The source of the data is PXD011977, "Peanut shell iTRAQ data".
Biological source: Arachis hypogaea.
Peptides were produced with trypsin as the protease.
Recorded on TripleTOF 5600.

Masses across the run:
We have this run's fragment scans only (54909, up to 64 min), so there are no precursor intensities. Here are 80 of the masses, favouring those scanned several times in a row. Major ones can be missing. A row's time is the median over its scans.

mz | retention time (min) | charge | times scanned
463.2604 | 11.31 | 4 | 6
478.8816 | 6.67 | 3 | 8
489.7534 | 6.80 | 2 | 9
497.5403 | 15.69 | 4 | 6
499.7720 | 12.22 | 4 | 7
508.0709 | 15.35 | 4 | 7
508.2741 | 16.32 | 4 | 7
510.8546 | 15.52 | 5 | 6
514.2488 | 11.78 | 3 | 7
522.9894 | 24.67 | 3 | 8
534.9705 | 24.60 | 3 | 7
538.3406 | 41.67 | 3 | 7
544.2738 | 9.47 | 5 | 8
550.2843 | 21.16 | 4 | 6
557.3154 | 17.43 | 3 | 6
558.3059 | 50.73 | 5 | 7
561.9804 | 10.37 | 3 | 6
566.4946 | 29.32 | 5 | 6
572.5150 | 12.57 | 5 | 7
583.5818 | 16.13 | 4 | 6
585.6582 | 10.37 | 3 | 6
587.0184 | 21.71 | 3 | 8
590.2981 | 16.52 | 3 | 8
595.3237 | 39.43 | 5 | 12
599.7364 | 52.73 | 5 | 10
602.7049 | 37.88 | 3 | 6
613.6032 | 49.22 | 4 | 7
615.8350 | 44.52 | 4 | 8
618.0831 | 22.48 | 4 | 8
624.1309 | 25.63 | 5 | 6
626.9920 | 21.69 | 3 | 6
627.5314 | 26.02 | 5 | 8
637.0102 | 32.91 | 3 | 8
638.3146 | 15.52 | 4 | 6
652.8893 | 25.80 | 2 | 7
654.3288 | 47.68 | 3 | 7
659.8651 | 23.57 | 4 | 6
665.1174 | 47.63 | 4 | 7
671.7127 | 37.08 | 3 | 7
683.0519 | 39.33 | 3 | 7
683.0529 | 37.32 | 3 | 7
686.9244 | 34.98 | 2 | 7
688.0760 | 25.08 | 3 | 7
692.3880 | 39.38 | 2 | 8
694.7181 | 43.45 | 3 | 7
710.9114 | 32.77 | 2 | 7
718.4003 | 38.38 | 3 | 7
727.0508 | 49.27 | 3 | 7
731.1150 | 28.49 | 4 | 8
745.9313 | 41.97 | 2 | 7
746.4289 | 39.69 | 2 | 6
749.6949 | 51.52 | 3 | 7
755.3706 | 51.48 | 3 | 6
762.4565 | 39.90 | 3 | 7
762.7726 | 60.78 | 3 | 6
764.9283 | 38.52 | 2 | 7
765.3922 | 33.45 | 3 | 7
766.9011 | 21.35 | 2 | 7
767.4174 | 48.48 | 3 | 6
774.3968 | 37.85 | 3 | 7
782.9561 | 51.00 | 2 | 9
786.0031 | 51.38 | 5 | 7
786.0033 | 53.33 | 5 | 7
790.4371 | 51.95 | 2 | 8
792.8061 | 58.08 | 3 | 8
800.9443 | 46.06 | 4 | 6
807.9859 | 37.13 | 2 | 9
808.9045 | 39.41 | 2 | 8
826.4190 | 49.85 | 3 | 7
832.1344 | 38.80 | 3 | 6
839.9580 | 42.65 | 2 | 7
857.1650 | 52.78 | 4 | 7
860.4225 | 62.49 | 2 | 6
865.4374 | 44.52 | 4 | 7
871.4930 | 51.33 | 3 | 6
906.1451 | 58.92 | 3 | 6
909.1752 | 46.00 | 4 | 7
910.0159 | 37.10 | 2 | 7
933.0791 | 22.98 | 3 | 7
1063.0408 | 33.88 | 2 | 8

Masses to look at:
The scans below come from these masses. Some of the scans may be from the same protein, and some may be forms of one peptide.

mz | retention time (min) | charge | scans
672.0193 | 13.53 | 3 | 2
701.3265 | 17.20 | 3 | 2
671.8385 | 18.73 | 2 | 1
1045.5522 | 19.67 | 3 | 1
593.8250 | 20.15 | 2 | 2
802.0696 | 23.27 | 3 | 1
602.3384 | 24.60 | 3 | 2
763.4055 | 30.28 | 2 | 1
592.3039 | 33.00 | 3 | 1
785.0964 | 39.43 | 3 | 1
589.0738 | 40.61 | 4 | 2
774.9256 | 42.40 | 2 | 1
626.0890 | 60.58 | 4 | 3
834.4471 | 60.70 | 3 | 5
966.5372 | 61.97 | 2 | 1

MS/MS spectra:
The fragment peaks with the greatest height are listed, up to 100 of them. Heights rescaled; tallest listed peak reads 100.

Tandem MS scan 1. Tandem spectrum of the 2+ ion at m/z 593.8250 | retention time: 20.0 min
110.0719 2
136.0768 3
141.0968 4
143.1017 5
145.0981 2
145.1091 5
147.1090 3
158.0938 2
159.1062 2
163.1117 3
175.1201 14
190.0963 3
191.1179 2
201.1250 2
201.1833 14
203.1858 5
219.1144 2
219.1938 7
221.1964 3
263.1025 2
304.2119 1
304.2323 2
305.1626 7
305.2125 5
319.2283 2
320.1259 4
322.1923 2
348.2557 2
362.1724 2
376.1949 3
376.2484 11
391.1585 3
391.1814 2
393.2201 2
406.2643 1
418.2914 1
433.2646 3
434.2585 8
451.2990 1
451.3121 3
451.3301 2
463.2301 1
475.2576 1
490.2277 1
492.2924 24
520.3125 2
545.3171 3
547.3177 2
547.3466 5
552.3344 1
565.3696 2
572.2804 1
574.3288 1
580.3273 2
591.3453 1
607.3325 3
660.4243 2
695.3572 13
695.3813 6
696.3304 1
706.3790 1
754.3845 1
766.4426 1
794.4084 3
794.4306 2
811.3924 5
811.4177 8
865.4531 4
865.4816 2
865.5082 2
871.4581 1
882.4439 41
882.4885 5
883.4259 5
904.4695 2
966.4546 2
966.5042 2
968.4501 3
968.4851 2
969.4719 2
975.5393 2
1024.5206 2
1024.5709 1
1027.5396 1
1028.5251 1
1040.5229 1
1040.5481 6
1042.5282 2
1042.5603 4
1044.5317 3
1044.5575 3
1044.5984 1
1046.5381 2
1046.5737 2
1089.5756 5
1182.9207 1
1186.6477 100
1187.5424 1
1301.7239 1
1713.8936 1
Fragment matches:
175.12,y1
322.19,y2
393.22,y3
492.29,y4
754.38,y6
811.42,y7
376.25,b1
433.26,b2
695.36,b4
794.43,b5
865.48,b6
158.09,y1-NH3
305.16,y2-NH3
376.19,y3-NH3
475.26,y4-NH3
348.26,a1
552.33,a3
766.44,a5
1186.65,prec
362.17,int. FDV
305.21,whole tag
Potential peptides: {"[+304.2054]-AGFDVAFR": "99%"}

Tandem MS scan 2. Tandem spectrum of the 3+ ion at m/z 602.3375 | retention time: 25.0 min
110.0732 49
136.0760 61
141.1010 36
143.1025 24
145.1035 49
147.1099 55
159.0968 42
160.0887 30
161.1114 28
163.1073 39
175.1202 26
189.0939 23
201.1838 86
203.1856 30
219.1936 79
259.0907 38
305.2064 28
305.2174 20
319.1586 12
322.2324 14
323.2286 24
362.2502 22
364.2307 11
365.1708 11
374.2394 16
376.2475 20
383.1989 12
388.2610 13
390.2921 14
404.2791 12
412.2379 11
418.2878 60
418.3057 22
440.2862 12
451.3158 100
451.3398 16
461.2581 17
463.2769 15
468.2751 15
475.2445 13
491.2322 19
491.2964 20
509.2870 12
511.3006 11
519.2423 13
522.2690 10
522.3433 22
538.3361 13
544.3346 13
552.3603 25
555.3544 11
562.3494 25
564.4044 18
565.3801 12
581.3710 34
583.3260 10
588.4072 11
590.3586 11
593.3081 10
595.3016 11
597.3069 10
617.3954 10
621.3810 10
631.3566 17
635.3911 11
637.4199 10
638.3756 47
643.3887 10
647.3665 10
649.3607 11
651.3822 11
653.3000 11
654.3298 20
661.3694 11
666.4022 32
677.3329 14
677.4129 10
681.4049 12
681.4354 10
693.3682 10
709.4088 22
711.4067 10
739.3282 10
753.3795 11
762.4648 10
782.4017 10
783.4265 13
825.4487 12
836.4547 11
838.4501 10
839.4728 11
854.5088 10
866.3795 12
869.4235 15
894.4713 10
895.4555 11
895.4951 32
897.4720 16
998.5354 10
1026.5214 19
Fragment matches:
451.32,y1
552.36,y2
666.40,y3
418.29,b1
638.38,b3
709.41,b4
838.45,b5
895.50,b6
1026.52,b7
762.46,y4-NH3
390.29,a1
136.08,imm Y
Potential peptides: {"[+304.2054]-LYGAEGMLNTK[+304.2054]": "99%"}

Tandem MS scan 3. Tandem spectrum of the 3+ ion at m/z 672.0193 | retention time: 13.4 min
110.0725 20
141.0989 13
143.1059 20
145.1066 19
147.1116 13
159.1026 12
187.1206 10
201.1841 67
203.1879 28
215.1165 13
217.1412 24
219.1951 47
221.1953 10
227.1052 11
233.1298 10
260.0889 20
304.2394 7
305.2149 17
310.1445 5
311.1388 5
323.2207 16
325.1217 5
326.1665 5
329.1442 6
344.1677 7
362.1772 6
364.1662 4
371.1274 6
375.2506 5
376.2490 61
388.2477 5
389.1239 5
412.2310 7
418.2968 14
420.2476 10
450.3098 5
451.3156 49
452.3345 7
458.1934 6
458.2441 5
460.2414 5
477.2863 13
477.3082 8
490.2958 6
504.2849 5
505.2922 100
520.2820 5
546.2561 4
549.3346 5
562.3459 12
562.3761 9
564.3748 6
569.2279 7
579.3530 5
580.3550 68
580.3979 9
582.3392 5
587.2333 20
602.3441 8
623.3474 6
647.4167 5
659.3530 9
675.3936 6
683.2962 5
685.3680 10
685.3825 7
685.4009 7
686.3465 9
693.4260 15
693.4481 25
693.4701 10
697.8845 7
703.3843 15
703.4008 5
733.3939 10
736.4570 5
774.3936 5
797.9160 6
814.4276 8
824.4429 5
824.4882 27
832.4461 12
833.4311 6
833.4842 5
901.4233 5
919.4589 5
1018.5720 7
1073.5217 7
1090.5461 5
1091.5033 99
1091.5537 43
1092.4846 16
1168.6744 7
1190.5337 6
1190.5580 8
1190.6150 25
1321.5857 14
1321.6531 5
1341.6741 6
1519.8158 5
Fragment matches:
451.32,y1
580.36,y2
693.45,y3
824.49,y4
376.25,b1
505.29,b2
602.34,b3
703.40,b4
832.45,b5
919.46,b6
1091.50,b8
562.35,y2-H2O
685.38,b4-H2O
814.43,b5-H2O
1073.52,b8-H2O
675.39,a4
260.09,int. SGD
587.23,int. PTESGD
305.21,whole tag
Potential peptides: {"[+304.2054]-AEPTESGDVMIEK[+304.2054]": "99%"}

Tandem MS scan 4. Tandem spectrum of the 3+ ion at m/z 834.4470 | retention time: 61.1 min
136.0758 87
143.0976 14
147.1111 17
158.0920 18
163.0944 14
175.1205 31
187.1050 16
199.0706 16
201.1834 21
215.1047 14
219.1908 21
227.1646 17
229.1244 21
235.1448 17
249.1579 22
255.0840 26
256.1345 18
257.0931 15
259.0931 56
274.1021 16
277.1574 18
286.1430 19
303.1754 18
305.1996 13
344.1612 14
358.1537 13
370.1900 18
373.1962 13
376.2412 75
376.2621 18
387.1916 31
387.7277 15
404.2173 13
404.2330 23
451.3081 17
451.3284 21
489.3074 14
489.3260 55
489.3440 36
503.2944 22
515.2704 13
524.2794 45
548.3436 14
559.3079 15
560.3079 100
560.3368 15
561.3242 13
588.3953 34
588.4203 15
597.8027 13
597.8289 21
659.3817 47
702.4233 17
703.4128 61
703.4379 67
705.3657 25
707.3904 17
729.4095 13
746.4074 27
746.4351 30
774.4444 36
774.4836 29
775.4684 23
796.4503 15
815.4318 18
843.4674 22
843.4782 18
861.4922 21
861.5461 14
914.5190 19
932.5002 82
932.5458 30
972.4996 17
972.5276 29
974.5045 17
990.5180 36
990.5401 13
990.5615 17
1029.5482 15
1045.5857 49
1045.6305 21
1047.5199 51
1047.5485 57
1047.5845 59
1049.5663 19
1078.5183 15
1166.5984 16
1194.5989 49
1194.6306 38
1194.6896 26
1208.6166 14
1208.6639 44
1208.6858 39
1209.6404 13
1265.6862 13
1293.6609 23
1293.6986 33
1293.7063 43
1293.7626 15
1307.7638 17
Fragment matches:
175.12,y1
303.18,y3
404.23,y4
503.29,y5
560.31,y6
659.38,y7
746.41,y8
932.50,y10
1045.59,y11
1208.66,y12
489.33,b2
588.40,b3
703.44,b4
861.49,b6
990.54,b7
1047.55,b8
1194.63,b9
1293.70,b10
158.09,y1-NH3
387.19,y4-NH3
815.43,y9-H2O
914.52,y10-H2O
843.48,b6-H2O
972.53,b7-H2O
1029.55,b8-H2O
274.10,int. DAS
136.08,imm Y
Potential peptides: {"[+304.2054]-AIVDASEGFVYLVSSVGVTGAR": "99%"}

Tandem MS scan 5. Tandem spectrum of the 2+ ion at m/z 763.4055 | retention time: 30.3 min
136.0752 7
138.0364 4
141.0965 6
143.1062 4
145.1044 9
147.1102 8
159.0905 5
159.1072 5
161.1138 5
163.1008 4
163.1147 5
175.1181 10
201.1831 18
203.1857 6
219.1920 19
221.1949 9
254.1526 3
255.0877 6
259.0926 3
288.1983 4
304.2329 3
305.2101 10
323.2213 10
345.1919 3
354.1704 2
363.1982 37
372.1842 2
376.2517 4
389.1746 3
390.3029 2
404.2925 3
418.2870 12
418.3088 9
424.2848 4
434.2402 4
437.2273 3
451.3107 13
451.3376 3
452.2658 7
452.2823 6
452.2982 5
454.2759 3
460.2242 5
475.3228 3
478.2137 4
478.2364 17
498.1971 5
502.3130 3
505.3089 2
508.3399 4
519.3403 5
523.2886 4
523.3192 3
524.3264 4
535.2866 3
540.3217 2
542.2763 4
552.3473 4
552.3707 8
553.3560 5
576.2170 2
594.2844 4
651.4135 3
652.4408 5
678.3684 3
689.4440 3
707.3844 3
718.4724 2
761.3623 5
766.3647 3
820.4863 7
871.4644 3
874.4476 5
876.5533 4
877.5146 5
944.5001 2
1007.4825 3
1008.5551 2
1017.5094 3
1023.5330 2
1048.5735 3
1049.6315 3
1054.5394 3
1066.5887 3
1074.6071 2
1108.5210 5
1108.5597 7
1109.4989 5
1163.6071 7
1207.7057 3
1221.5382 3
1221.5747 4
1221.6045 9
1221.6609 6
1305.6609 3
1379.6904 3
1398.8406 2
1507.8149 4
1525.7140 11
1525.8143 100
Fragment matches:
175.12,y1
363.20,y3
1007.48,y9
1108.52,y10
519.34,b2
689.44,b4
820.49,b5
1163.61,b8
576.22,y5-NH3
390.30,a1
1525.81,prec
305.21,whole tag
Potential peptides: {"[+304.2054]-LTGLMLDN[+0.9840]TSR": "65%"}

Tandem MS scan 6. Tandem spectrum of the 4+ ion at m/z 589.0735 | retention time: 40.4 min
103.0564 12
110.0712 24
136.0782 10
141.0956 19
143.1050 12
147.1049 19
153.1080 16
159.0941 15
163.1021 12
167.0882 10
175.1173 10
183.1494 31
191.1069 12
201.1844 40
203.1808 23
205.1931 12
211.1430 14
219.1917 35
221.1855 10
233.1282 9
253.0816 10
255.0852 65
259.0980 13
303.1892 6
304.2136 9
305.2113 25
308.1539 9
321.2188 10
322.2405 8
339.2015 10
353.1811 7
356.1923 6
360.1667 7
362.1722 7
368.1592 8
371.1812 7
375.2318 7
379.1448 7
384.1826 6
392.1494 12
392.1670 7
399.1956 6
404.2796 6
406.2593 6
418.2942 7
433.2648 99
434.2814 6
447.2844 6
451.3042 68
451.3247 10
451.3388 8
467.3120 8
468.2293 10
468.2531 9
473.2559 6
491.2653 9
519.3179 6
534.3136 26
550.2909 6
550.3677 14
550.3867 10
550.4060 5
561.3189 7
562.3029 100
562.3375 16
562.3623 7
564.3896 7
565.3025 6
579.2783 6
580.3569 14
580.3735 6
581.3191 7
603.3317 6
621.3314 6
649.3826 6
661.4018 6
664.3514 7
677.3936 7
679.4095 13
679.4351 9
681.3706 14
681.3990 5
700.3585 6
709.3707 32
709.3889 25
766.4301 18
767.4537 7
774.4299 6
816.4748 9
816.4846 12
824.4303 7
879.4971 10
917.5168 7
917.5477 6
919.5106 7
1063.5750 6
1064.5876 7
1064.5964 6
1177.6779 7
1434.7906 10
Fragment matches:
451.32,y1
550.39,y2
679.44,y3
816.48,y4
917.55,y5
1064.60,y6
1177.68,y7
1434.79,y9
774.43,y10++
433.26,b1
562.30,b2
709.39,b3
919.51,b5
534.31,a2
681.40,a3
339.20,int. PLQ
110.07,imm H
305.21,whole tag
Potential peptides: {"[+304.2054]-QEFPLQELFTHEVK[+304.2054]": "99%"}

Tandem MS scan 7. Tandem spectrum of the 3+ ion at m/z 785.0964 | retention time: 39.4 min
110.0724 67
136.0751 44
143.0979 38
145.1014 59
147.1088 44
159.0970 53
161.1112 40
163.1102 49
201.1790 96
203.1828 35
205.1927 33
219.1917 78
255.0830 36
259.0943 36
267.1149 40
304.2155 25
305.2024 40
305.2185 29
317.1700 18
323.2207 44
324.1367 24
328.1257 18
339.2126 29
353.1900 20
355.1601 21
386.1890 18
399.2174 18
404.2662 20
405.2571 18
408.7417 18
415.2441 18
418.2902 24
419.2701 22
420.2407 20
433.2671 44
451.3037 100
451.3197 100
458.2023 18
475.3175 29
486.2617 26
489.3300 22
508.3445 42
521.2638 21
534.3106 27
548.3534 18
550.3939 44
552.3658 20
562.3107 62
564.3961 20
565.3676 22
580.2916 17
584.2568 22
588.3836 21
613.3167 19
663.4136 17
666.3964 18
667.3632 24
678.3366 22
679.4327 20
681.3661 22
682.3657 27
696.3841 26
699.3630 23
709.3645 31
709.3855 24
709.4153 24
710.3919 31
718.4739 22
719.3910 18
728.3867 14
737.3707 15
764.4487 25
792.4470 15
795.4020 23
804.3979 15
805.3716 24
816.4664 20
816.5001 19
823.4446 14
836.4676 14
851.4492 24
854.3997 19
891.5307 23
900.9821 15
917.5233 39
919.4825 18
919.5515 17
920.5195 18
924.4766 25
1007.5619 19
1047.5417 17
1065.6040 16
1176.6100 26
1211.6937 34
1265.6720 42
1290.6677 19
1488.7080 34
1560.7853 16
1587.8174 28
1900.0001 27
Same neutral mass as scan 6, in a different charge state. The peaks in common include that scan's b1, b2, b3, y1, y2, y3 and y4.
Fragment matches:
451.32,y1
550.39,y2
679.43,y3
816.50,y4
408.74,y4++
917.52,y5
433.27,b1
562.31,b2
709.39,b3
1176.61,b7
534.31,a2
110.07,imm H
Potential peptides: {"[+304.2054]-QEFPLQELFTHEVK[+304.2054]": "99%"}

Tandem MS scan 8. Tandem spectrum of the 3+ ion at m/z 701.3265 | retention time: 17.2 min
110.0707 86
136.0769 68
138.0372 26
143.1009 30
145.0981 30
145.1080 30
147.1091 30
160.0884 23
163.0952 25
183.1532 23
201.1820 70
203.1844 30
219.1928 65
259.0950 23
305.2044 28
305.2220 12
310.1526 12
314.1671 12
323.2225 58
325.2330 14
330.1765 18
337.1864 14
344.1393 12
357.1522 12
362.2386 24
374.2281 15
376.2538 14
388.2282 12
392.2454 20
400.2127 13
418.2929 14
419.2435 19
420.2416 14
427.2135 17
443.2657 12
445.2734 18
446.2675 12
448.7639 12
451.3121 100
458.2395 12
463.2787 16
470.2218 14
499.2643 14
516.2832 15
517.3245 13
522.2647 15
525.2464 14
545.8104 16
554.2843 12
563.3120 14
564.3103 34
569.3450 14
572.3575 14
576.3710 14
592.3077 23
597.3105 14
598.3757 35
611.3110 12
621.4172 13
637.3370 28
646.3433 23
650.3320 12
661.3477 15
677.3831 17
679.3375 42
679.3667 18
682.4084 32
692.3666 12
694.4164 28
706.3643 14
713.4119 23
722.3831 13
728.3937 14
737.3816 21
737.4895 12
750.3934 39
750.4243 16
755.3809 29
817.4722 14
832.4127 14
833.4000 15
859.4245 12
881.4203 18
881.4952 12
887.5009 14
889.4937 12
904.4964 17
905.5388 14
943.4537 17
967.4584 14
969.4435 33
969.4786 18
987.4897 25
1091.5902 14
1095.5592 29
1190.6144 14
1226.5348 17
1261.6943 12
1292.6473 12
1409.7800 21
Fragment matches:
451.31,y1
598.38,y2
713.41,y3
362.24,b1
463.28,b2
679.37,b4
750.39,b5
881.42,b6
1226.53,b9
445.27,b2-H2O
661.35,b4-H2O
136.08,imm Y
Potential peptides: {"[+304.2054]-GTTDAMDDDYDFK[+304.2054]": "99%"}

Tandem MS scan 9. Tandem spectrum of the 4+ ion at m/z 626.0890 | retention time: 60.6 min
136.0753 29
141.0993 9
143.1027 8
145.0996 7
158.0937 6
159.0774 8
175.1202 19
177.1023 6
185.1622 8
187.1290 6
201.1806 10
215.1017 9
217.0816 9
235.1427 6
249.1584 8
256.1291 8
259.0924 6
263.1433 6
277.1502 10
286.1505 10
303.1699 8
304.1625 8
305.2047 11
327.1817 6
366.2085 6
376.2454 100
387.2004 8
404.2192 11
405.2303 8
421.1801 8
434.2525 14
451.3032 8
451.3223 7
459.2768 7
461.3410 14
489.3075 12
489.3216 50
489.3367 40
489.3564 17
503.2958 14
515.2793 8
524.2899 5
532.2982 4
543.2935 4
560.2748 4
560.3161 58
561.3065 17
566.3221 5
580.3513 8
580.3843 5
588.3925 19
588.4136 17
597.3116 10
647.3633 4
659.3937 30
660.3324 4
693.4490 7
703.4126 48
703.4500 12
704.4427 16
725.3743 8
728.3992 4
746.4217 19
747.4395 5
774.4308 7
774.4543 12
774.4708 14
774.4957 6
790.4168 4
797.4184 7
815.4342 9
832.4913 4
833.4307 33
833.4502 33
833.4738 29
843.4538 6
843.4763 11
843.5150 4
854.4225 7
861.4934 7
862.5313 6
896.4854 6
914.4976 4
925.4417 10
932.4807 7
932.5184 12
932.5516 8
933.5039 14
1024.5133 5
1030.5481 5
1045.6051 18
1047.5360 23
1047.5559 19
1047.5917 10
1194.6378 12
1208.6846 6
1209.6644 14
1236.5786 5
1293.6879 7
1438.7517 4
Same neutral mass as scan 4, at another charge. Recurring here: that scan's y1, y5, y6, y7, y8, y10, y11 and y12.
Fragment matches:
175.12,y1
404.22,y4
503.30,y5
560.32,y6
659.39,y7
746.42,y8
833.45,y9
932.52,y10
1045.61,y11
1208.68,y12
376.25,b1
489.34,b2
588.39,b3
774.47,b5
861.49,b6
1047.56,b8
1194.64,b9
1293.69,b10
158.09,y1-NH3
286.15,y3-NH3
387.20,y4-NH3
543.29,y6-NH3
728.40,y8-H2O
815.43,y9-H2O
914.50,y10-H2O
843.48,b6-H2O
1438.75,b11-H2O
461.34,a2
159.08,int. AS
215.10,int. VD
217.08,int. SE
136.08,imm Y
Potential peptides: {"[+304.2054]-AIVDASEGFVYLVSSVGVTGAR": "99%"}

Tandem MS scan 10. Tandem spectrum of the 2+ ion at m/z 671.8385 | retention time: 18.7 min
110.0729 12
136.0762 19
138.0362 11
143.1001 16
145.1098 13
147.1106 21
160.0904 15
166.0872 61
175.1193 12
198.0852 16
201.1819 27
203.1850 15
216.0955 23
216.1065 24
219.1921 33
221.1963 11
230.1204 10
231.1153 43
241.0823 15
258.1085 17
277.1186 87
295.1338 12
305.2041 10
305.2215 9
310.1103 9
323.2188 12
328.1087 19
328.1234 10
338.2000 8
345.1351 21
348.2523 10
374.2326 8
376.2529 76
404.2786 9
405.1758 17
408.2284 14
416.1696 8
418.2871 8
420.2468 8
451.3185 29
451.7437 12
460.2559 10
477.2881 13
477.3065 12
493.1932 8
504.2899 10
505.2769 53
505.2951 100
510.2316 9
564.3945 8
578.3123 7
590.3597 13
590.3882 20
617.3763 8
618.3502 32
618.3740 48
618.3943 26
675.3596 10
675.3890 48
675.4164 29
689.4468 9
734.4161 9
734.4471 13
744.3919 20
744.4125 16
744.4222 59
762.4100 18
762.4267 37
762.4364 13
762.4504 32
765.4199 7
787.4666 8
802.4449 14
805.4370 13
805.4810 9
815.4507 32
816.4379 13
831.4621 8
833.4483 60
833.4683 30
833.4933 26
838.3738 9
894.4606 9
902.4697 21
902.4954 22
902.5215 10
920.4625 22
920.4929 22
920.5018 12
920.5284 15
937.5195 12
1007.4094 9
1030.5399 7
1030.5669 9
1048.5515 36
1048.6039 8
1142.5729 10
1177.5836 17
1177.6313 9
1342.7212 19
Fragment matches:
166.09,y1
295.13,y2
376.25,b1
505.30,b2
618.37,b3
675.39,b4
762.43,b5
833.47,b6
920.50,b7
1048.55,b8
1177.58,b9
277.12,y2-H2O
405.18,y3-H2O
493.19,y4-NH3
744.42,b5-H2O
815.45,b6-H2O
902.50,b7-H2O
1030.54,b8-H2O
348.25,a1
477.31,a2
590.39,a3
Potential peptides: {"[+304.2054]-AEIGSASQEF": "99%"}

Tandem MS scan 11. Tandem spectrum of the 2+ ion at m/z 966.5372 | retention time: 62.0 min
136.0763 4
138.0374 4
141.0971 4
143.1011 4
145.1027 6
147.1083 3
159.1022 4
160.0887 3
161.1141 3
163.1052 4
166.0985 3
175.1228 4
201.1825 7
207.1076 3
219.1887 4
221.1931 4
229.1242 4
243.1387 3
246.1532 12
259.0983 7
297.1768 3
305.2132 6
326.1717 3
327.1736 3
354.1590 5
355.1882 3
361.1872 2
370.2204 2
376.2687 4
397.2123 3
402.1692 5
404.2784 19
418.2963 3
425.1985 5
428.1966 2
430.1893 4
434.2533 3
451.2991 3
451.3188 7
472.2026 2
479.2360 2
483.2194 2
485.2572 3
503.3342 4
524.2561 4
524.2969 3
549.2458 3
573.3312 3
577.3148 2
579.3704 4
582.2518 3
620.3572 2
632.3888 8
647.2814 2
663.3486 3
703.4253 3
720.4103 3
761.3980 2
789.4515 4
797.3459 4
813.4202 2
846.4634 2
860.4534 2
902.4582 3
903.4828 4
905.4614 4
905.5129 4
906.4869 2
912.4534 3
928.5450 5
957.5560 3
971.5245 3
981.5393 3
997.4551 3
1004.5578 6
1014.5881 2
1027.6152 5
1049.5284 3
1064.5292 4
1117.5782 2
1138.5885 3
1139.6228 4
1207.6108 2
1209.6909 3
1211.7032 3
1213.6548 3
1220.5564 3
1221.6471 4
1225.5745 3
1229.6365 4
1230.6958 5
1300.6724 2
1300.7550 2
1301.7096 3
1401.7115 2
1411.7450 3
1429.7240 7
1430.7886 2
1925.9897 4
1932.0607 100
Fragment matches:
246.15,y2
361.19,y3
573.33,y5
928.55,y8
1027.62,y9
1429.72,y13
404.28,b1
632.39,b3
703.43,b4
1004.56,b7
1230.70,b9
229.12,y2-NH3
1411.75,y13-H2O
957.56,prec-H2O++
305.21,whole tag
Potential peptides: {"[+304.2054]-VVEASDVILEVLDAR": "90%"}

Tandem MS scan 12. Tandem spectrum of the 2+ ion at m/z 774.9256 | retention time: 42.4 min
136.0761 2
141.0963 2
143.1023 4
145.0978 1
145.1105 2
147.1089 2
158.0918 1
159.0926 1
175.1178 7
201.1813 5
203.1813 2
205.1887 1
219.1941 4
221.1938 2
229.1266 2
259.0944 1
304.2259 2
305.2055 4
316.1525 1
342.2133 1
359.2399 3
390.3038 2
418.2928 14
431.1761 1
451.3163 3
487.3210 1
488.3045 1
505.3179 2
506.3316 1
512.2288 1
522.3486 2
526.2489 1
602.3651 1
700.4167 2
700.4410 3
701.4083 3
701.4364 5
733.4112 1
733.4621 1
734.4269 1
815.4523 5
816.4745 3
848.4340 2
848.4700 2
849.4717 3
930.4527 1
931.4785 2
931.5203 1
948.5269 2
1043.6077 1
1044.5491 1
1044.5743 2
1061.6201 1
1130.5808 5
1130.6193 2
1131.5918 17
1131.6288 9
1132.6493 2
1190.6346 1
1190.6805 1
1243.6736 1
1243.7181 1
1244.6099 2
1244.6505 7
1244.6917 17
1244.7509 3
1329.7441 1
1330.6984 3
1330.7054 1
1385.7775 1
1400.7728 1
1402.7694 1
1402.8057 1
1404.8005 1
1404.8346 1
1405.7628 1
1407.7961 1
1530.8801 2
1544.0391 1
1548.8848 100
Fragment matches: nothing assigned
Potential peptides: unassigned

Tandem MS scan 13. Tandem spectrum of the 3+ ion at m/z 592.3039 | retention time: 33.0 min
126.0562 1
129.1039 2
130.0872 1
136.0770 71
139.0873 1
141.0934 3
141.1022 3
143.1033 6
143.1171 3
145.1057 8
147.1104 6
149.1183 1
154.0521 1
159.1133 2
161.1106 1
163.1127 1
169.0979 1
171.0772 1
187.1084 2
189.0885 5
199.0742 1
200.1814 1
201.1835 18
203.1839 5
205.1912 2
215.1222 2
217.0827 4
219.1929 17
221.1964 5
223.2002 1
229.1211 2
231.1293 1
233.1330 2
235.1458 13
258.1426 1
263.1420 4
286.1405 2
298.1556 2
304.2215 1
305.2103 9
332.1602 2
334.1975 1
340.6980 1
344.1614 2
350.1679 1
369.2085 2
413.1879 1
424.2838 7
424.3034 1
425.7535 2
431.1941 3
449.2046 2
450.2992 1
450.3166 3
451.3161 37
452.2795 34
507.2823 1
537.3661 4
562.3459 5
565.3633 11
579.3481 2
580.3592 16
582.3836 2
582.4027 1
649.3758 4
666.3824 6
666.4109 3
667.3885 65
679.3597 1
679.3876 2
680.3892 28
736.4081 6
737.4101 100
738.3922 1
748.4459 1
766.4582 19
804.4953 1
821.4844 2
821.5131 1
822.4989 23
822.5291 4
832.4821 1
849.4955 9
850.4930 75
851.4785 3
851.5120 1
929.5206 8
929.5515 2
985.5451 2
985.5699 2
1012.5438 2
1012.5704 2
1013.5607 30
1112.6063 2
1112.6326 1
Fragment matches: nothing assigned
Potential peptides: no reliable match

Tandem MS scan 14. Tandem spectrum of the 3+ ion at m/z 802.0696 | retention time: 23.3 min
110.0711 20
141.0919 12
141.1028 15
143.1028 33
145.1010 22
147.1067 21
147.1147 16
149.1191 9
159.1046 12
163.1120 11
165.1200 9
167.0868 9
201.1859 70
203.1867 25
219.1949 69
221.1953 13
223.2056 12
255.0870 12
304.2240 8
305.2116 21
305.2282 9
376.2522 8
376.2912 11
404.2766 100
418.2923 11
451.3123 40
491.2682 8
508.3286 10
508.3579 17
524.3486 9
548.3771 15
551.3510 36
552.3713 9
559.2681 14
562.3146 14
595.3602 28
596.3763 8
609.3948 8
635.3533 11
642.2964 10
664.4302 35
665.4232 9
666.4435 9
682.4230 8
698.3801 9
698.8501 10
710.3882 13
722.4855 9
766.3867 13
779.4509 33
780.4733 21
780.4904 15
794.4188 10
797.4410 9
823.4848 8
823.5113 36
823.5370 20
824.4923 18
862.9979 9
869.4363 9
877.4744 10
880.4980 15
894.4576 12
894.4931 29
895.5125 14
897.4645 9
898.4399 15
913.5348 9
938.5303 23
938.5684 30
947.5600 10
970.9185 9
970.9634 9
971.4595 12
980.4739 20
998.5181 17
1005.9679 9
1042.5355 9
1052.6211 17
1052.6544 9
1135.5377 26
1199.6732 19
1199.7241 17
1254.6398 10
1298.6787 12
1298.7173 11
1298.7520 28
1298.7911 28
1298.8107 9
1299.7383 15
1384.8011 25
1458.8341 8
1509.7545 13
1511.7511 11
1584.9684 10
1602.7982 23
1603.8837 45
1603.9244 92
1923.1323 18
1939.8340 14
Fragment matches:
451.31,y1
508.33,y2
595.36,y3
710.39,y4
797.44,y5
894.49,y6
491.27,b2
562.31,b3
766.39,b5
1135.54,b8
1509.75,b11
980.47,b7-H2O
559.27,b8-H2O++
110.07,imm H
305.21,whole tag
Potential peptides: {"[+304.2054]-GEAFGMTHFINPSN[+0.9840]SGK[+304.2054] selected as M+1": "60%"}

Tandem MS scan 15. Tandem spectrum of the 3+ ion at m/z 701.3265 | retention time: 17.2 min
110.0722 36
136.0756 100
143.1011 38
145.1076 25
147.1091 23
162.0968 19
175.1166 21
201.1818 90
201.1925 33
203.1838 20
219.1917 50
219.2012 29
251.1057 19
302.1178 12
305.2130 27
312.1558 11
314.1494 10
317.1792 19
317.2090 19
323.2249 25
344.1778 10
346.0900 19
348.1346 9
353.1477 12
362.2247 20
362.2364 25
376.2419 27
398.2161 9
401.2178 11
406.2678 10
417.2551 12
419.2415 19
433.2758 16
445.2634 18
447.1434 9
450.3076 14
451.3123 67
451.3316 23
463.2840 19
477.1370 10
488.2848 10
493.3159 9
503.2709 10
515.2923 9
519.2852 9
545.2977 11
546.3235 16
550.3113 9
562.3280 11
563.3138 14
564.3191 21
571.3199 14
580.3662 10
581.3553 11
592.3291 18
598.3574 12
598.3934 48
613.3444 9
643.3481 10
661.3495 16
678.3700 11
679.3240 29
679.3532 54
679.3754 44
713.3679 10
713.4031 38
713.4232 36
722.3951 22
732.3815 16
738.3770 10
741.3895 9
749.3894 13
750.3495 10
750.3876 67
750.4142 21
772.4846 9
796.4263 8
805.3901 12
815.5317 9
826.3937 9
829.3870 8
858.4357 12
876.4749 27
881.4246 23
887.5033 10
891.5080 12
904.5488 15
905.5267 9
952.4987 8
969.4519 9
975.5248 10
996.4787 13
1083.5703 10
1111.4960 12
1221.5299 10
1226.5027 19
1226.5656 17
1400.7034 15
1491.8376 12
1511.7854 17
Same precursor as scan 8 and at about the same time. Shared peaks include scan 8's b1, b2, b4, b5, b6, y1 and y3.
Fragment matches:
451.31,y1
598.39,y2
713.42,y3
876.47,y4
362.24,b1
463.28,b2
564.32,b3
679.35,b4
750.39,b5
881.42,b6
996.48,b7
1111.50,b8
1226.50,b9
581.36,y2-NH3
445.26,b2-H2O
546.32,b3-H2O
661.35,b4-H2O
732.38,b5-H2O
722.40,a5
346.09,int. DDD
136.08,imm Y
305.21,whole tag
Potential peptides: {"[+304.2054]-GTTDAMDDDYDFK[+304.2054]": "99%"}

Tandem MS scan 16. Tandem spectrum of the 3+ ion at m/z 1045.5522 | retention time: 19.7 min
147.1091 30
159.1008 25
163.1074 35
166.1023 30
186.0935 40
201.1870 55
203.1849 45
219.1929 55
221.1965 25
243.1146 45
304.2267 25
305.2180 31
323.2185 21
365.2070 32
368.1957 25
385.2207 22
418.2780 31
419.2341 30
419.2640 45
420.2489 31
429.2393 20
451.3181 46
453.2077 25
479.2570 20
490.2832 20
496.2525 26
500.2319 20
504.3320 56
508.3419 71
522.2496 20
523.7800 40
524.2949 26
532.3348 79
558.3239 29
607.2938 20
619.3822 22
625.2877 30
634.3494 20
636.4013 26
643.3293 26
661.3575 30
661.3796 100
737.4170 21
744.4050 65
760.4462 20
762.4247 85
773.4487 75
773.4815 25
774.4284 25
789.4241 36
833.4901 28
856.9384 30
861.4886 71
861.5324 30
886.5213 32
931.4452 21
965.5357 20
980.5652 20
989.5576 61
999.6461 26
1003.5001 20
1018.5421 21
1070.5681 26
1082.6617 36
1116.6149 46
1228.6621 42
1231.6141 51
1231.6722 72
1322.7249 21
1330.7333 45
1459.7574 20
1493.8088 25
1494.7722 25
Fragment matches:
451.32,y1
508.34,y2
636.40,y3
773.45,y4
737.42,y10++
532.33,b2
661.38,b3
762.42,b4
861.49,b5
989.56,b6
1231.67,b9
1330.73,b10
1493.81,b11
619.38,y3-NH3
1082.66,y7-CH4SO
1228.66,y20-H2O++
744.41,b4-H2O
368.20,int. PAAQ
496.25,int. PAAQQ
Potential peptides: {"[+304.2054]-NIETVQGANVYPAAQQM[+15.9949]LIHQGK[+304.2054]": "99%"}

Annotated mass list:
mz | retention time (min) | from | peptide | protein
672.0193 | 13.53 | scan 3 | [+304.2054]-AEPTESGDVMIEK[+304.2054] | Protein SIEVE ELEMENT OCCLUSION B (A0A445E770)
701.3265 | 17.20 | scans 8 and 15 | [+304.2054]-GTTDAMDDDYDFK[+304.2054] | CP-type G domain-containing protein (A0A445BDX9)
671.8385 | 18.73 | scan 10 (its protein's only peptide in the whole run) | [+304.2054]-AEIGSASQEF | Uncharacterized protein (A0A444YH55) (rests on one peptide)
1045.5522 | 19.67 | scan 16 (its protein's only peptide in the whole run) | [+304.2054]-NIETVQGANVYPAAQQM[+15.9949]LIHQGK[+304.2054] | Ubiquitin receptor RAD23 (A0A445BEN5) (rests on one peptide)
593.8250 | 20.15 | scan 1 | [+304.2054]-AGFDVAFR | Protein SIEVE ELEMENT OCCLUSION B (A0A445E770)
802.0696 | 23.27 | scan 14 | [+304.2054]-GEAFGMTHFINPSN[+0.9840]SGK[+304.2054] selected as M+1 (uncertain) | Enoyl reductase (ER) domain-containing protein (A0A445A786), if the peptide is right
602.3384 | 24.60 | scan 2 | [+304.2054]-LYGAEGMLNTK[+304.2054] | CP-type G domain-containing protein (A0A445BDX9)
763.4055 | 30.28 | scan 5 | [+304.2054]-LTGLMLDN[+0.9840]TSR (uncertain) | Enoyl reductase (ER) domain-containing protein (A0A445A786), if the peptide is right
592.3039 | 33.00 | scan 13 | unlabelled | -
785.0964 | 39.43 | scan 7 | [+304.2054]-QEFPLQELFTHEVK[+304.2054] | Enoyl reductase (ER) domain-containing protein (A0A445A786)
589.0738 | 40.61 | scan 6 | [+304.2054]-QEFPLQELFTHEVK[+304.2054] | Enoyl reductase (ER) domain-containing protein (A0A445A786)
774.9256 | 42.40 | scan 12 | unlabelled | -
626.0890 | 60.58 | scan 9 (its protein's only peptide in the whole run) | [+304.2054]-AIVDASEGFVYLVSSVGVTGAR | Uncharacterized protein (A0A444YGL9) (rests on one peptide)
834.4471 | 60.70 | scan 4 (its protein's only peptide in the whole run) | [+304.2054]-AIVDASEGFVYLVSSVGVTGAR | Uncharacterized protein (A0A444YGL9) (rests on one peptide)
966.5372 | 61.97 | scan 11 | [+304.2054]-VVEASDVILEVLDAR | CP-type G domain-containing protein (A0A445BDX9)

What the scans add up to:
- Scans 1 and 3: 2 peptides of Protein SIEVE ELEMENT OCCLUSION B (Ahy_A02g005455, A0A445E770). These scans cover residues 615-622 and 680-692 of its 696 residues.
- Scans 2, 8, 11 and 15: 3 peptides of CP-type G domain-containing protein (Ahy_A09g041846, A0A445BDX9). These scans cover residues 137-151, 533-543 and 558-570 of its 603 residues.